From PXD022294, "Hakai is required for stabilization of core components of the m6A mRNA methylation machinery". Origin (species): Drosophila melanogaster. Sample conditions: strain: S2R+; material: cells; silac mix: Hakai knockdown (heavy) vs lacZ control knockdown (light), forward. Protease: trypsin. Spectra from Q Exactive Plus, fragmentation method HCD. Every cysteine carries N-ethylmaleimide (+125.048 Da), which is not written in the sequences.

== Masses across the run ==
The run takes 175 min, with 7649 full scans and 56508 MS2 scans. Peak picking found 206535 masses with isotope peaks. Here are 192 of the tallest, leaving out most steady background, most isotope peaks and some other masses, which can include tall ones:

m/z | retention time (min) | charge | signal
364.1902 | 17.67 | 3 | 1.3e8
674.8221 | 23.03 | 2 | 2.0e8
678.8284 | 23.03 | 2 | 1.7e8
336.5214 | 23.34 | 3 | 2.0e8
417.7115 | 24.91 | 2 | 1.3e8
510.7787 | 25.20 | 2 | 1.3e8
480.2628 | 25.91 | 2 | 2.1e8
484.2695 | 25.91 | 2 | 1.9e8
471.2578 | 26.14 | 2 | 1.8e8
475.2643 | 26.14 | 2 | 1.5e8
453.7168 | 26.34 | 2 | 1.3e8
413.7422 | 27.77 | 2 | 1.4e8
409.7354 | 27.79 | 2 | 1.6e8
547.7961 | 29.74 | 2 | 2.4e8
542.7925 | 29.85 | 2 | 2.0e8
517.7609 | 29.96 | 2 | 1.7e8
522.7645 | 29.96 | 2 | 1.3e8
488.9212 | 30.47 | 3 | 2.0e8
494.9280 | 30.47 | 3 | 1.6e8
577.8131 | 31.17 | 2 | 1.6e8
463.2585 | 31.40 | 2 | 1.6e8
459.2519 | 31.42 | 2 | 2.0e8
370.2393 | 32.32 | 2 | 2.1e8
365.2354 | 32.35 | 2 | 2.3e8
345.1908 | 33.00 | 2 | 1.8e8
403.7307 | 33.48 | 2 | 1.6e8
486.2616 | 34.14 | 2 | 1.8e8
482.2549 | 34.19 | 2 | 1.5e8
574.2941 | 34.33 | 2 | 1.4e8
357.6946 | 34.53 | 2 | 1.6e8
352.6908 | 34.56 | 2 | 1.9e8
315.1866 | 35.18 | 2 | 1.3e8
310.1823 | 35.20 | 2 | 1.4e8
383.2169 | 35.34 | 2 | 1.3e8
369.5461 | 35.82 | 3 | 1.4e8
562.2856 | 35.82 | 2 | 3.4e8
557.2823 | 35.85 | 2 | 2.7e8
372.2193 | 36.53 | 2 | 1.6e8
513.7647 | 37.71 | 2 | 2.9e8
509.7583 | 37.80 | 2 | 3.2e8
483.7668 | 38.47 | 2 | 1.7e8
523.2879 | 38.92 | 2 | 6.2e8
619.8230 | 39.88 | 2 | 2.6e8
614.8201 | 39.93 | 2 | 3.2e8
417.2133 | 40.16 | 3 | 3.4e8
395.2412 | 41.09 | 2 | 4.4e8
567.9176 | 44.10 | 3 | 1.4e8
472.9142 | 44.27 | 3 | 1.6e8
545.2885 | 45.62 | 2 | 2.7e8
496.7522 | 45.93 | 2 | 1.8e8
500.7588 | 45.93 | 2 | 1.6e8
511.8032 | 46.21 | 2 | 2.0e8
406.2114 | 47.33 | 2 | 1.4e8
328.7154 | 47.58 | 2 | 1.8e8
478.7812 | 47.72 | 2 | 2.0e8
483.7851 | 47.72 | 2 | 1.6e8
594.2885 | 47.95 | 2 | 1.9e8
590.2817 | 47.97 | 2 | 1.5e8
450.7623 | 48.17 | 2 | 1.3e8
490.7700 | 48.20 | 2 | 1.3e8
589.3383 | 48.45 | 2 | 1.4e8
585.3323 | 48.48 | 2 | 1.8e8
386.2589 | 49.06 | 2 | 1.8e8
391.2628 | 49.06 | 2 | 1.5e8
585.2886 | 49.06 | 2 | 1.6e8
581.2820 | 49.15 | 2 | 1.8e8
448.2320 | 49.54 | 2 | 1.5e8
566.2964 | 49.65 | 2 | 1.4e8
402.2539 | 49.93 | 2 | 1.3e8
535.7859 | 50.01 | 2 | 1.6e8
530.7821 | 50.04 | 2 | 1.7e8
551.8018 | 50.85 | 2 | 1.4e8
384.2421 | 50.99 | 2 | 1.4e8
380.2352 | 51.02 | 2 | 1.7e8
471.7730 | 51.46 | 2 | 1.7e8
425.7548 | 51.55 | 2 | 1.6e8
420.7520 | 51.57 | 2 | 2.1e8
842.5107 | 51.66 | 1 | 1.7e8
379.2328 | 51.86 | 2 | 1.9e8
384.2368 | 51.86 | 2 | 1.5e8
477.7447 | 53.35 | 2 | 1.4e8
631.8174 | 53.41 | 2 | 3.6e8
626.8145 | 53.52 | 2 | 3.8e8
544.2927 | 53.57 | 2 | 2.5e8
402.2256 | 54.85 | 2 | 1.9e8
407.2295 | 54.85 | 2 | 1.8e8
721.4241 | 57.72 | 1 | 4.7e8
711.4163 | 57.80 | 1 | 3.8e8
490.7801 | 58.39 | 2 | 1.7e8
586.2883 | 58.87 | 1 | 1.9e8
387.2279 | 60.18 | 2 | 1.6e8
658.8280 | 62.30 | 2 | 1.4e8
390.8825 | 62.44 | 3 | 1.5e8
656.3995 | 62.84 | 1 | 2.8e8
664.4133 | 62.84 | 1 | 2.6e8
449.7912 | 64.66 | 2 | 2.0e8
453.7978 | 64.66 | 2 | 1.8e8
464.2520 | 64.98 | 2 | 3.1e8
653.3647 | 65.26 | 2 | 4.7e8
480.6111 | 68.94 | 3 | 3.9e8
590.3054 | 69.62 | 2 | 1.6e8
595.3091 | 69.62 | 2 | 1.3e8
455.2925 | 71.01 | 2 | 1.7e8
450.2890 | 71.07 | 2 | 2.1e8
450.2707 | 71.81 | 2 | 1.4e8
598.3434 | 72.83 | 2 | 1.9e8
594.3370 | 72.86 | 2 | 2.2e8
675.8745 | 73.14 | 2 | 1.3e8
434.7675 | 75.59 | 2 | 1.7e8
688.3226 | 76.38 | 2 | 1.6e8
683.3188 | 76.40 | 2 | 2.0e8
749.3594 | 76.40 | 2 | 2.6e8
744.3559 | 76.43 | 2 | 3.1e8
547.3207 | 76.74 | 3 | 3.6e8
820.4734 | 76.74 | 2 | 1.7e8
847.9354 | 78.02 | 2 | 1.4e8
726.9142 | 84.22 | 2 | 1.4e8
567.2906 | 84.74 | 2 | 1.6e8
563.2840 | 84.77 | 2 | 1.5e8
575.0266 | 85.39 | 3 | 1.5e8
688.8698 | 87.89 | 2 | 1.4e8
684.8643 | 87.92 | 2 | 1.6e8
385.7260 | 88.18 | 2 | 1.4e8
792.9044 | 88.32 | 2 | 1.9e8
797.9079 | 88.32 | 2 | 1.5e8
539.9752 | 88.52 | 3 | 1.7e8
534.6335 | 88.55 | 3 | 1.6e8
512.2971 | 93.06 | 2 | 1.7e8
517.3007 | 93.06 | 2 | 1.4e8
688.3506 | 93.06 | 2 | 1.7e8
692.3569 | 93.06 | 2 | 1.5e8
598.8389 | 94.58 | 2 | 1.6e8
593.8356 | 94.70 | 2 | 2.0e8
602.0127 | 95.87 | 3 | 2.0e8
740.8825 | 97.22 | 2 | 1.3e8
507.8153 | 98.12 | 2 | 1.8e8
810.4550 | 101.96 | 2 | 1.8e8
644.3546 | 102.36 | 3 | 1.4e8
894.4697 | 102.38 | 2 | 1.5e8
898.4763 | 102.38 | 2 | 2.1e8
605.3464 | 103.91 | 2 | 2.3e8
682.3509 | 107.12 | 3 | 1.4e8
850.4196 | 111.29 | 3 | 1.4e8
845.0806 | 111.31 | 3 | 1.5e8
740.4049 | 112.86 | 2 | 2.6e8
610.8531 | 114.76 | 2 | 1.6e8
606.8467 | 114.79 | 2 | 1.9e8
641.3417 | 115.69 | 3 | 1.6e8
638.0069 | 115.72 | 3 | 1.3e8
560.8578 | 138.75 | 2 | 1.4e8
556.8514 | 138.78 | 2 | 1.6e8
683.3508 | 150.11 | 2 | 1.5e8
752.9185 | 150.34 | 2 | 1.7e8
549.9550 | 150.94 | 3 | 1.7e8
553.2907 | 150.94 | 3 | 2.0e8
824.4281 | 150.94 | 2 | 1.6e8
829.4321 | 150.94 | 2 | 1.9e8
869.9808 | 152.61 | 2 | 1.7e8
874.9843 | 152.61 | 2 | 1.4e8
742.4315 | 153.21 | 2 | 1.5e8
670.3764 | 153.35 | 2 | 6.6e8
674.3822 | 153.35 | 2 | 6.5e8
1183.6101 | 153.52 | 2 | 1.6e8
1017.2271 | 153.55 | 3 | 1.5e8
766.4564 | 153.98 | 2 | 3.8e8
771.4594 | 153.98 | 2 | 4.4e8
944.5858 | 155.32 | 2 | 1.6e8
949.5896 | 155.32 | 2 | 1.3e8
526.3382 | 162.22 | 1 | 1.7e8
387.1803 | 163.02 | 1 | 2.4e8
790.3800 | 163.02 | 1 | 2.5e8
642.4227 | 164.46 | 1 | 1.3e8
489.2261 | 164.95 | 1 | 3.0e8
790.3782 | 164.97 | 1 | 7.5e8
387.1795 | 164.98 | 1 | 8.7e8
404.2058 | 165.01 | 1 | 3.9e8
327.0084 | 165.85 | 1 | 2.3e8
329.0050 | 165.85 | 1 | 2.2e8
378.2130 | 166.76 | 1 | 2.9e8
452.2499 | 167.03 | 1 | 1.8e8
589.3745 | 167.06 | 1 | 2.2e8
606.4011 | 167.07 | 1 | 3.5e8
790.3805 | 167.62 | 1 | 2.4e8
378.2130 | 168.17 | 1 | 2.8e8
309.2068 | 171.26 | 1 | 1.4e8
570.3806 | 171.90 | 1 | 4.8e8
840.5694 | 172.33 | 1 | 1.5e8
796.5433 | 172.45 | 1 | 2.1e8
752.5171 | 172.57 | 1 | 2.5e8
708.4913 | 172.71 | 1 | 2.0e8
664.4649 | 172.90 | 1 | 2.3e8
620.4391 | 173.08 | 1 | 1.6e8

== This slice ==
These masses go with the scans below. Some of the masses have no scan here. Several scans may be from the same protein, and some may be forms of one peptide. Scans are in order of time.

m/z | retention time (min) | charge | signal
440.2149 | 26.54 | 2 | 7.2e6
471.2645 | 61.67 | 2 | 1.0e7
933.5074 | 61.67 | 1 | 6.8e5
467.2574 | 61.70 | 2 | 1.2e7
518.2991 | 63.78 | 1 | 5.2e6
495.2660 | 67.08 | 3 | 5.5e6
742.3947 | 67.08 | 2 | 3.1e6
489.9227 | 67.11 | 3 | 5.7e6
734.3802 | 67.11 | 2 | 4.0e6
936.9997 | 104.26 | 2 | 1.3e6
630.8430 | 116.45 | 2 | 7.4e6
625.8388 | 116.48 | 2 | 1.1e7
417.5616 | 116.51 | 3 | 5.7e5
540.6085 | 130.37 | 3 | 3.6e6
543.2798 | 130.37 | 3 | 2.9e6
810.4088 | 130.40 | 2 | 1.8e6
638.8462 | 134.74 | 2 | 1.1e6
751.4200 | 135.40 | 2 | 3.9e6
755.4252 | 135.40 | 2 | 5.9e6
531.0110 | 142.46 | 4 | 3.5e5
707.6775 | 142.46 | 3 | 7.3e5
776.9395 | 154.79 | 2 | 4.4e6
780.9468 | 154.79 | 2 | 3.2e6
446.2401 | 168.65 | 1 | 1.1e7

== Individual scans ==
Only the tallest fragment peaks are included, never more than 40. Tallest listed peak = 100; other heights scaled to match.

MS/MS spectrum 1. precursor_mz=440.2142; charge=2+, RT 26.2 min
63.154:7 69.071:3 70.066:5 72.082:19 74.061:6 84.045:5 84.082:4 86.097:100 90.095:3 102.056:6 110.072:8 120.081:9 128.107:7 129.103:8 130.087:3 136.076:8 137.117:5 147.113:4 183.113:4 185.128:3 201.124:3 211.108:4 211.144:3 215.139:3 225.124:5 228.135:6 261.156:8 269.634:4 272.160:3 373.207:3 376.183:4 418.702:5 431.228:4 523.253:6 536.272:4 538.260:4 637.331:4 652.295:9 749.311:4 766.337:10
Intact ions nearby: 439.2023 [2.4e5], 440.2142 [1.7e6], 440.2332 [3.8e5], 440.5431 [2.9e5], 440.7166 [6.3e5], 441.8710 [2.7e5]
Fragment assignments:
  86.10 imm. L/I
  120.08 imm. F
  261.16 y2
  129.10 y1-18
  228.14 internal LN
  102.06 a1
  523.25 y4
  225.12 b2-18
  84.05 imm. E-18
  84.08 imm. K-17
  147.11 y1
  130.09 y1-17
  215.14 a2
Ranked matches:
1. ELNDFNK (55%)
From: Protein VAC14 homolog (CG5608, Q8T989), if the peptide is right

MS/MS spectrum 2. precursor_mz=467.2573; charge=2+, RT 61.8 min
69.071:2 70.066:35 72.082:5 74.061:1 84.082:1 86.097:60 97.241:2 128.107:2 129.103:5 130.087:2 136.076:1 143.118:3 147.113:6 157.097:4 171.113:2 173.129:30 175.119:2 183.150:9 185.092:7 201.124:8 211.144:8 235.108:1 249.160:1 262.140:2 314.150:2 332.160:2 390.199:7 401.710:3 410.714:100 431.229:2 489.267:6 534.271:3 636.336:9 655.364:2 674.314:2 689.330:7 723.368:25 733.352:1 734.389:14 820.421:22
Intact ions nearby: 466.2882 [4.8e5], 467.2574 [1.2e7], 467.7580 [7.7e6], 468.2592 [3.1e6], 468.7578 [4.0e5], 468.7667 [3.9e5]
Fragment assignments:
  410.71 y8^2
  86.10 imm. L/I
  70.07 imm. P
  723.37 y7
  820.42 y8
  636.34 y6
  183.15 a2
  211.14 b2
  390.20 y4
  185.09 internal PS
  147.11 y1
  489.27 y5
  72.08 imm. V
  129.10 y1-18
  157.10 internal VG
  401.71 y8-18^2
  130.09 y1-17
  332.16 internal PSF
  431.23 internal PSFV
  262.14 y2
  314.15 internal PSF-18
  84.08 imm. K-17
  235.11 internal SF
Ranked matches:
1. IPSFVGADK (99%)
From: LD30155p (lost, Q9VN21)

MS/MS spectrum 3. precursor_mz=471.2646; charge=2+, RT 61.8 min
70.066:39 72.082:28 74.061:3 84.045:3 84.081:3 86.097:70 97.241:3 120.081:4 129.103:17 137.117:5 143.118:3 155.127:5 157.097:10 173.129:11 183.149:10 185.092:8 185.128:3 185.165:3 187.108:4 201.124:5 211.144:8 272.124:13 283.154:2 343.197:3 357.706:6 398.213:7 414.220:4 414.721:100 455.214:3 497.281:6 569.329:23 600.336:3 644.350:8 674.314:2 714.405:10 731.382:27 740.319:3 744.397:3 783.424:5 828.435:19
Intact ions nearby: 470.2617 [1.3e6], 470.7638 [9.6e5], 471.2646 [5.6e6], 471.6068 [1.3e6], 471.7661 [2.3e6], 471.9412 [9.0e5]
Relative to scan 2, the neutral mass is about 8.01 Da heavier. Recurring here: scan 2's b2. Shifted by that mass: that scan's y1 to 155.13, y4 to 398.21, y5 to 497.28, y6 to 644.35, y7 to 731.38.
Fragment assignments:
  414.72 y8^2
  86.10 imm. L/I
  70.07 imm. P
  72.08 imm. V
  731.38 y7
  828.44 y8
  129.10 internal VG-28
  157.10 internal VG
  183.15 a2
  211.14 b2
  185.09 internal PS
  644.35 y6
  398.21 y4
  497.28 y5
  155.13 y1
  137.12 y1-18
  120.08 imm. F
Ranked matches:
1. IPSFVGADK[Label:13C(6)15N(2)] (99%)
From: LD30155p (lost, Q9VN21)

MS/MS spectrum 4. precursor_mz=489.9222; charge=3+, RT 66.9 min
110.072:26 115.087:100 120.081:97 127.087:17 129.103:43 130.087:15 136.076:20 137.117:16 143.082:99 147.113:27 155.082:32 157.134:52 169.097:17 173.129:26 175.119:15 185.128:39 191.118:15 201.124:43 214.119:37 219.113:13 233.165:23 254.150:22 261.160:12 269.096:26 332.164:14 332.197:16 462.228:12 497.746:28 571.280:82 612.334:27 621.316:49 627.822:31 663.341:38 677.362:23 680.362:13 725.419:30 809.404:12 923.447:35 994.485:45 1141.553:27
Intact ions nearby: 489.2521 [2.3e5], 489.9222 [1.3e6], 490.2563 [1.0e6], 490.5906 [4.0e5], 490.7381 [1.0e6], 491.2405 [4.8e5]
Fragment assignments:
  115.09 a2
  143.08 b2
  120.08 imm. F
  571.28 y9^2
  157.13 internal AL-28
  994.49 y8
  129.10 y1-18
  185.13 internal AL
  663.34 y11^2
  214.12 b3
  923.45 y7
  627.82 y10^2
  497.75 y8^2
  147.11 y1
  1141.55 y9
  233.17 internal LF-28
  332.20 internal ALF
  130.09 y1-17
  191.12 internal FA-28
  680.36 y5
  219.11 internal FA
  462.23 y7^2
  809.40 y6
  261.16 internal LF
Ranked matches:
1. AAALFANEEEFKK (99%)
From: LD30155p (lost, Q9VN21)

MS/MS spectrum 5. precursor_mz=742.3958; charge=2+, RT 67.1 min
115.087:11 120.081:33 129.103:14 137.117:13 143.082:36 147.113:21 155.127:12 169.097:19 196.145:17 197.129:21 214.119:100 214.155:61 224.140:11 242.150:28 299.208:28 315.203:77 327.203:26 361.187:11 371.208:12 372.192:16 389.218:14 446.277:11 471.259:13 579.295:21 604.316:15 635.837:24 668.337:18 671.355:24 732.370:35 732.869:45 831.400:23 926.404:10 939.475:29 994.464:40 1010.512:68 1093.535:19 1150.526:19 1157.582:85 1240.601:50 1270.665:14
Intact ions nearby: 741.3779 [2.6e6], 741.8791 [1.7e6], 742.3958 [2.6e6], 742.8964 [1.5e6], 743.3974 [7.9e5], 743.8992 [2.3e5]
Compared with scan 4, the neutral mass is about 16.03 Da heavier. Shared peaks include scan 4's b2 and b3. Moved by the same mass, divided by the ion's charge: that scan's y7 to 939.48, y8 to 1010.51, y9 to 1157.58, y9^2 to 579.30, y10^2 to 635.84.
Fragment assignments:
  214.12 b3
  1157.58 y9
  1010.51 y8
  143.08 b2
  120.08 imm. F
  939.48 y7
  299.21 a4
  327.20 b4
  671.36 y11^2
  635.84 y10^2
  579.30 y9^2
  1270.67 y10
  137.12 y1-18
  155.13 y1
  115.09 a2
Ranked matches:
1. AAALFANEEEFK[Label:13C(6)15N(2)]K[Label:13C(6)15N(2)] (99%)
From: LD30155p (lost, Q9VN21)

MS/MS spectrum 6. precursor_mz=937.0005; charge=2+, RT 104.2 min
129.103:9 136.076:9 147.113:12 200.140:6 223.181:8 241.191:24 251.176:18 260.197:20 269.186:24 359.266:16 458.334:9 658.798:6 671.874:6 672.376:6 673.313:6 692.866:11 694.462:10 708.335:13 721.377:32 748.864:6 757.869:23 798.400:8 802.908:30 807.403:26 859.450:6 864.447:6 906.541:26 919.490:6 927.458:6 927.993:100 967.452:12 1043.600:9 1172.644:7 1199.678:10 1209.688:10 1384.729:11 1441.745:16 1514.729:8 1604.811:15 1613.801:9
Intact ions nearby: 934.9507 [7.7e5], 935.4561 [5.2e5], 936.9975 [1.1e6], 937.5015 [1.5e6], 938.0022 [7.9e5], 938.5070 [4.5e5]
Fragment assignments: none made
Ranked matches: not identified

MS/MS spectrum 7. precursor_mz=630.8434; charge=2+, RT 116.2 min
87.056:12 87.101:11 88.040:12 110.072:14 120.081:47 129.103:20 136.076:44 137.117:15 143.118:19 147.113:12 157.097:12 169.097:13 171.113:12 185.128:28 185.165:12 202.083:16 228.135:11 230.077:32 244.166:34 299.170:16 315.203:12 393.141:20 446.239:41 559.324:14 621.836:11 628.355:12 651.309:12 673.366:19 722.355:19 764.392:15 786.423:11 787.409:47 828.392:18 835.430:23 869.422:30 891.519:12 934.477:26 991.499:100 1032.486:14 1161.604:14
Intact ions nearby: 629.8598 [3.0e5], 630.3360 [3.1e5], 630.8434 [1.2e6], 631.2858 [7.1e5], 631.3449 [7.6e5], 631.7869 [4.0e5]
Fragment assignments:
  991.50 y8
  120.08 imm. F
  787.41 y6
  446.24 y3
  185.13 y1
  934.48 y7
  129.10 a2
  673.37 y5
  143.12 internal GI-28
  299.17 y2
  1161.60 y10
  559.32 y4
  171.11 internal GI
  87.06 imm. N
  157.10 b2
  228.14 internal NI
  621.84 prec-18^2
Ranked matches:
1. VGIGFNNIFNR[Label:13C(6)15N(4)] (99%)
From: LD30155p (lost, Q9VN21)

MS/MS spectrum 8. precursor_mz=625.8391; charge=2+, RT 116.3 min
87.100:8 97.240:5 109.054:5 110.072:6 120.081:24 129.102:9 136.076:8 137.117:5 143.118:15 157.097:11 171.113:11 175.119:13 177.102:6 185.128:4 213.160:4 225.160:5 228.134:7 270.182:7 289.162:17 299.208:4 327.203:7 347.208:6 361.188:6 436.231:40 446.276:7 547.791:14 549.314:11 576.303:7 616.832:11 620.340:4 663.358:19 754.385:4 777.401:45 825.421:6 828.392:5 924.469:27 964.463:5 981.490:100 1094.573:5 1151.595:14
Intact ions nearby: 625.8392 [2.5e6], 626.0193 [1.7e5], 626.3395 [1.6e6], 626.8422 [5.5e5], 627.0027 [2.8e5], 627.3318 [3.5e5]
Relative to scan 7, the neutral mass is about 10.01 Da lighter. Shared peaks include that scan's b2. Moved by the same mass: scan 7's y1 to 175.12, y2 to 289.16, y3 to 436.23, y4 to 549.31, y5 to 663.36.
Fragment assignments:
  981.49 y8
  777.40 y6
  436.23 y3
  924.47 y7
  120.08 imm. F
  663.36 y5
  289.16 y2
  143.12 internal GI-28
  547.79 y9^2
  1151.60 y10
  175.12 y1
  549.31 y4
  157.10 b2
  171.11 internal GI
  616.83 prec-18^2
  129.10 a2
  576.30 y10^2
  270.18 b3
  228.13 internal NI
  327.20 b4
  964.46 y8-17
  1094.57 y9
  299.21 a4
Ranked matches:
1. VGIGFNNIFNR (99%)
From: LD30155p (lost, Q9VN21)

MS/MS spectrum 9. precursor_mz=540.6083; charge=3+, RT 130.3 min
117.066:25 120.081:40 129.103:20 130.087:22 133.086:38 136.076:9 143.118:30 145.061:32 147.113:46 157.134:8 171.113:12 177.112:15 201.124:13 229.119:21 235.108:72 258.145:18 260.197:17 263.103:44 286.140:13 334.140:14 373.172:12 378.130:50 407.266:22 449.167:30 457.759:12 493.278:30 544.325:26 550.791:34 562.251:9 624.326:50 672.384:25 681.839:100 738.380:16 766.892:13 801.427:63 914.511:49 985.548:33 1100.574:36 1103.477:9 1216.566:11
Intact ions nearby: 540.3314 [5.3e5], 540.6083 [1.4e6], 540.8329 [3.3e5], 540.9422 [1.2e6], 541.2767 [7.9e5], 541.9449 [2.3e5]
Fragment assignments:
  681.84 y11^2
  235.11 internal DF-28
  801.43 y6
  378.13 internal DFD
  624.33 y10^2
  914.51 y7
  147.11 y1
  263.10 internal DF
  120.08 imm. F
  1100.57 y9
  550.79 y9^2
  985.55 y8
  145.06 b2
  449.17 internal DFDA
  143.12 internal GI-28
  493.28 y8^2
  544.33 y4
  672.38 y5
  117.07 a2
  407.27 y3
  130.09 y1-17
  229.12 internal ID
  129.10 y1-18
  258.15 b3
  260.20 y2
  738.38 y12^2
  334.14 internal FDA
  766.89 y13^2
  201.12 internal ID-28
  286.14 internal GID
  373.17 b4
  457.76 y7^2
  171.11 internal GI
Ranked matches:
1. SGIDFDALEQHFIK (99%)
From: Protein VAC14 homolog (CG5608, Q8T989)

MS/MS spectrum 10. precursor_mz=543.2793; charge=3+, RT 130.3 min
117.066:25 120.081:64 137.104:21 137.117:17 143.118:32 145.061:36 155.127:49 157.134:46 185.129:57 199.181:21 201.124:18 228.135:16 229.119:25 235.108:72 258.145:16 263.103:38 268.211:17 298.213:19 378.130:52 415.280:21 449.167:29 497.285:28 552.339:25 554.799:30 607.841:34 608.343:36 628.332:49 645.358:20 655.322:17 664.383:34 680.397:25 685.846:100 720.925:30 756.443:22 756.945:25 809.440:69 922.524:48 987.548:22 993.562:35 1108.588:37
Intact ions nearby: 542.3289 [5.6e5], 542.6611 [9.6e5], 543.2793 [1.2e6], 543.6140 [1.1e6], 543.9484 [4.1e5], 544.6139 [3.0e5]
Relative to scan 9, this peptide measures about 8.01 Da heavier. The peaks in common include scan 9's b2 and b3. Shifted by that mass: scan 9's y1 to 155.13, y2 to 268.21, y3 to 415.28, y4 to 552.34, y5 to 680.40.
Fragment assignments:
  685.85 y11^2
  235.11 internal DF-28
  809.44 y6
  120.08 imm. F
  185.13 internal AL
  378.13 internal DFD
  628.33 y10^2
  155.13 y1
  922.52 y7
  157.13 internal AL-28
  263.10 internal DF
  1108.59 y9
  145.06 b2
  993.56 y8
  554.80 y9^2
  449.17 internal DFDA
  497.29 y8^2
  680.40 y5
  117.07 a2
  229.12 internal ID
  552.34 y4
  415.28 y3
  201.12 internal ID-28
  137.12 y1-18
  268.21 y2
  258.15 b3
Ranked matches:
1. SGIDFDALEQHFIK[Label:13C(6)15N(2)] (99%)
From: Protein VAC14 homolog (CG5608, Q8T989)

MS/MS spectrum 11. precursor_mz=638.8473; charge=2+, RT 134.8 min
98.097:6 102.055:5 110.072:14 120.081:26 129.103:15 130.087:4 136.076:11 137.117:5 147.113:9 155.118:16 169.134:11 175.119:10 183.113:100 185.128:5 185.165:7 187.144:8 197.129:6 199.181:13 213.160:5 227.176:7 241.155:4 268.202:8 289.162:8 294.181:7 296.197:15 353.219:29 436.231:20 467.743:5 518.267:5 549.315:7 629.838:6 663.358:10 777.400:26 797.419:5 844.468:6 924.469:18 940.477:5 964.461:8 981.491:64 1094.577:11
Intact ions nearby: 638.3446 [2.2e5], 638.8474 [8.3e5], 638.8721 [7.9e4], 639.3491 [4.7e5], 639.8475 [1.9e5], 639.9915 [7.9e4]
Compared with scan 8, this peptide measures about 26.02 Da heavier. Shared peaks include that scan's y2, y3, y4, y5, y6, y7, y8 and y9. Shifted by that mass: scan 8's b2 to 183.11, b3 to 296.20, b4 to 353.22.
Fragment assignments:
  183.11 b2
  981.49 y8
  353.22 b4
  120.08 imm. F
  777.40 y6
  436.23 y3
  924.47 y7
  155.12 a2
  296.20 b3
  1094.58 y9
  663.36 y5
  175.12 y1
  964.46 y8-17
  289.16 y2
  268.20 a3
  549.32 y4
  629.84 prec-18^2
  98.10 a1
Ranked matches:
1. [Delta:H(2)C(2)]-VGIGFNNIFNR (90%)
From: LD30155p (lost, Q9VN21)

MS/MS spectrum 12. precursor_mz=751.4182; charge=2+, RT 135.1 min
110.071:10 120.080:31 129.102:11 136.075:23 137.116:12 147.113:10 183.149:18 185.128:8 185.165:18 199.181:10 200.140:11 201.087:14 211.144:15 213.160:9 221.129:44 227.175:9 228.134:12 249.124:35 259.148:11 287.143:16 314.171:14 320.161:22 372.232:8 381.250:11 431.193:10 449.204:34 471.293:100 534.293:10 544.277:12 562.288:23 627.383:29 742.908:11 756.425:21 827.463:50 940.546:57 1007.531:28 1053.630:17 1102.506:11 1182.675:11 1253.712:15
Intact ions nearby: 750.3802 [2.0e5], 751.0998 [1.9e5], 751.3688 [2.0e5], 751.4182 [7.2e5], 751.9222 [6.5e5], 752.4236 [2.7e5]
Fragment assignments:
  471.29 y4
  940.55 y9
  827.46 y8
  221.13 a2
  249.12 b2
  449.20 b4
  120.08 imm. F
  627.38 y6
  562.29 b5
  320.16 b3
  756.43 y7
  1053.63 y10
  1253.71 y12
  314.17 internal AEI
  201.09 internal AE
  544.28 b5-18
  228.13 internal NL
  129.10 y1-18
  200.14 internal NL-28
  742.91 prec-17^2
  1182.68 y11
  534.29 a5
  147.11 y1
  431.19 b4-18
  199.18 internal II-28
  227.18 internal II
  185.13 internal IA
Ranked matches:
1. TFAEIIAEGVPNLK (99%)
From: Protein VAC14 homolog (CG5608, Q8T989)

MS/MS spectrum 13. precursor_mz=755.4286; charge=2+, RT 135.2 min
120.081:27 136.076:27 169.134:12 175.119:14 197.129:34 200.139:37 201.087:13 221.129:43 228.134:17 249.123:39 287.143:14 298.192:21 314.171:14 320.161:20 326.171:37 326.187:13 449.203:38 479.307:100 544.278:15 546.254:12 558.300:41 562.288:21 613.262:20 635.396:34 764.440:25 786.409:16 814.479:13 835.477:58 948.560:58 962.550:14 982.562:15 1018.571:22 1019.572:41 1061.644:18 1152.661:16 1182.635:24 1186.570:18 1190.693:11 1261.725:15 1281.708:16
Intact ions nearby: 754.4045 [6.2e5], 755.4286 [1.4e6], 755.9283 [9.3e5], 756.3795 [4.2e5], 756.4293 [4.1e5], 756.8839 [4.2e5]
Compared with scan 12, this peptide measures about 8.02 Da heavier. The peaks in common include scan 12's b2, b3, b4 and b5. Moved by the same mass: scan 12's y4 to 479.31, y6 to 635.40, y7 to 764.44, y8 to 835.48, y9 to 948.56.
Fragment assignments:
  479.31 y4
  948.56 y9
  835.48 y8
  221.13 a2
  249.12 b2
  449.20 b4
  200.14 internal NL-28
  197.13 internal VP
  635.40 y6
  120.08 imm. F
  764.44 y7
  562.29 b5
  320.16 b3
  1061.64 y10
  228.13 internal NL
  1261.73 y12
  544.28 b5-18
  314.17 internal AEI
  201.09 internal AE
  169.13 internal VP-28
  1190.69 y11
Ranked matches:
1. TFAEIIAEGVPNLK[Label:13C(6)15N(2)] (99%)
From: Protein VAC14 homolog (CG5608, Q8T989)

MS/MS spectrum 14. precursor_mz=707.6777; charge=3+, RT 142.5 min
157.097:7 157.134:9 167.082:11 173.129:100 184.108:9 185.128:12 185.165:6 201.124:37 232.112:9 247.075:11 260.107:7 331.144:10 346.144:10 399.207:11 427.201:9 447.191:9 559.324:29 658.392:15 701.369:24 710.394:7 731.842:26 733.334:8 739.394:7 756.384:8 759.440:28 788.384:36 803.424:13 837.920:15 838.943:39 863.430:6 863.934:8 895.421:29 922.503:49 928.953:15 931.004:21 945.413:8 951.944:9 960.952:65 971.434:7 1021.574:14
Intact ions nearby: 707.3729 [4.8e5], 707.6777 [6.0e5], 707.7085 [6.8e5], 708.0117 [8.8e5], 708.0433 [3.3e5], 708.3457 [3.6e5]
Fragment assignments:
  173.13 a2
  960.95 y16^2
  201.12 b2
  788.38 y13^2
  731.84 y12^2
  837.92 y14^2
  928.95 y16-64^2
  247.08 internal MD
  346.14 internal MDV
  184.11 y3-18^2
  447.19 b4
  951.94 y16-18^2
  756.38 y13-64^2
  733.33 y6
  971.43 y8
Ranked matches:
1. SIMDVLSQYLTHNSM[Oxidation]HTK (90%)
From: Protein VAC14 homolog (CG5608, Q8T989)

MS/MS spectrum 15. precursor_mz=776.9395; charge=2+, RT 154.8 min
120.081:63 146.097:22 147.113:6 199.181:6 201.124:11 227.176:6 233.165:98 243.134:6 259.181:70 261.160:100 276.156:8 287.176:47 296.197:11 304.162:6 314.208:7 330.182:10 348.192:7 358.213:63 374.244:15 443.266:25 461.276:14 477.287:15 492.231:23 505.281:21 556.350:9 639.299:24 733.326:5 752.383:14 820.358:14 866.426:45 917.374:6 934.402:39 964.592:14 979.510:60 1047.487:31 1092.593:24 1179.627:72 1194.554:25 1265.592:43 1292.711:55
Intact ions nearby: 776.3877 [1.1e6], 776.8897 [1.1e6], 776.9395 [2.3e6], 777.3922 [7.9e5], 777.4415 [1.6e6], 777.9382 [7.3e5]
Fragment assignments:
  261.16 b2
  233.17 a2
  1179.63 y10
  120.08 imm. F
  979.51 y8
  1292.71 y11
  866.43 y7
  443.27 b4-18
  1092.59 y9
  639.30 y5
  492.23 y4
  374.24 b3
  752.38 y6
  461.28 b4
  201.12 internal LS
  296.20 internal LLS-18
  330.18 internal LFS-18
  556.35 b5-18
  276.16 y2
  314.21 internal LLS
  348.19 internal LFS
  199.18 internal LL-28
  227.18 internal LL
  147.11 y1
Ranked matches:
1. FLLSLLNLFSEEK (99%)
From: Protein VAC14 homolog (CG5608, Q8T989)

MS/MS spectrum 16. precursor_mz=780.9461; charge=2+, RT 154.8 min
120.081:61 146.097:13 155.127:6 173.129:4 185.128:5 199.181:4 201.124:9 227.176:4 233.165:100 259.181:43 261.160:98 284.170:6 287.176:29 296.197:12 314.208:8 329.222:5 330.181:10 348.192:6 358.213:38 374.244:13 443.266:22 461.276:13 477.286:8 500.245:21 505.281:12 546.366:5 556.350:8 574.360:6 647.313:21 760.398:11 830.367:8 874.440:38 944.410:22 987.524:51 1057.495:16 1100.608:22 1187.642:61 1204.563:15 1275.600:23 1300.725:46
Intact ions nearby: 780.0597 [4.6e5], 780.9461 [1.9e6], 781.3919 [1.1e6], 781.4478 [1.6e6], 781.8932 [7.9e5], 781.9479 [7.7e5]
Against scan 15, the neutral mass is about 8.01 Da heavier. Shared peaks include scan 15's b2, b3 and b4. Moved by the same mass: scan 15's y1 to 155.13, y2 to 284.17, y4 to 500.25, y5 to 647.31, y6 to 760.40.
Fragment assignments:
  233.17 a2
  261.16 b2
  1187.64 y10
  120.08 imm. F
  987.52 y8
  1300.73 y11
  874.44 y7
  1100.61 y9
  443.27 b4-18
  500.25 y4
  647.31 y5
  374.24 b3
  461.28 b4
  296.20 internal LLS-18
  760.40 y6
  330.18 internal LFS-18
  201.12 internal LS
  556.35 b5-18
  314.21 internal LLS
  284.17 y2
  155.13 y1
  348.19 internal LFS
  574.36 b5
  546.37 a5
  173.13 internal LS-28
  199.18 internal LL-28
  227.18 internal LL
Ranked matches:
1. FLLSLLNLFSEEK[Label:13C(6)15N(2)] (99%)
From: Protein VAC14 homolog (CG5608, Q8T989)

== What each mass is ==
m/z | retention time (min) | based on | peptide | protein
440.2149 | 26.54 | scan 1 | ELNDFNK (uncertain) | Protein VAC14 homolog (Q8T989), if the peptide is right
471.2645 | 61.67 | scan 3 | IPSFVGADK[Label:13C(6)15N(2)] | lost
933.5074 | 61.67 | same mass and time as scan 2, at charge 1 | IPSFVGADK | lost
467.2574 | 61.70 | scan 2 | IPSFVGADK | lost
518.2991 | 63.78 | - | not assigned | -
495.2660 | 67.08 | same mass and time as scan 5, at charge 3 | AAALFANEEEFK[Label:13C(6)15N(2)]K[Label:13C(6)15N(2)] | lost
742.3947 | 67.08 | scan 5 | AAALFANEEEFK[Label:13C(6)15N(2)]K[Label:13C(6)15N(2)] | lost
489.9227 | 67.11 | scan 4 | AAALFANEEEFKK | lost
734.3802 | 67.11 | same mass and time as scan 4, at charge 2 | AAALFANEEEFKK | lost
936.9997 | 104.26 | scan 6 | not assigned | -
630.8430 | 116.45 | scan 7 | VGIGFNNIFNR[Label:13C(6)15N(4)] | lost
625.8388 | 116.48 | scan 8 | VGIGFNNIFNR | lost
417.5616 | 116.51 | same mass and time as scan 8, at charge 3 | VGIGFNNIFNR | lost
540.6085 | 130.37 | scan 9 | SGIDFDALEQHFIK | Protein VAC14 homolog (Q8T989)
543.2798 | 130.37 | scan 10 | SGIDFDALEQHFIK[Label:13C(6)15N(2)] | Protein VAC14 homolog (Q8T989)
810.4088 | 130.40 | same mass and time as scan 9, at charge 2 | SGIDFDALEQHFIK | Protein VAC14 homolog (Q8T989)
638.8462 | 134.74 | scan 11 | [Delta:H(2)C(2)]-VGIGFNNIFNR | lost
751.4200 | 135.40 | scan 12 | TFAEIIAEGVPNLK | Protein VAC14 homolog (Q8T989)
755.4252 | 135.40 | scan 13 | TFAEIIAEGVPNLK[Label:13C(6)15N(2)] | Protein VAC14 homolog (Q8T989)
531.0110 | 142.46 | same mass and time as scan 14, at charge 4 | SIMDVLSQYLTHNSM[Oxidation]HTK | Protein VAC14 homolog (Q8T989)
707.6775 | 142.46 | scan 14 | SIMDVLSQYLTHNSM[Oxidation]HTK | Protein VAC14 homolog (Q8T989)
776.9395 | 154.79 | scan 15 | FLLSLLNLFSEEK | Protein VAC14 homolog (Q8T989)
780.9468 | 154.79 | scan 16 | FLLSLLNLFSEEK[Label:13C(6)15N(2)] | Protein VAC14 homolog (Q8T989)
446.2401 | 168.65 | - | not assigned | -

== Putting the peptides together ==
- Scans 2, 3, 4, 5, 7, 8 and 11: 3 peptides of LD30155p (lost, Q9VN21). These scans cover residues 50-82 of its 545 residues.
- Scans 9, 10, 12, 13, 14, 15 and 16: 4 peptides of Protein VAC14 homolog (CG5608, Q8T989). These scans cover residues 349-366, 437-449, 475-488 and 651-664 of its 687 residues. Scan 1 may belong here too.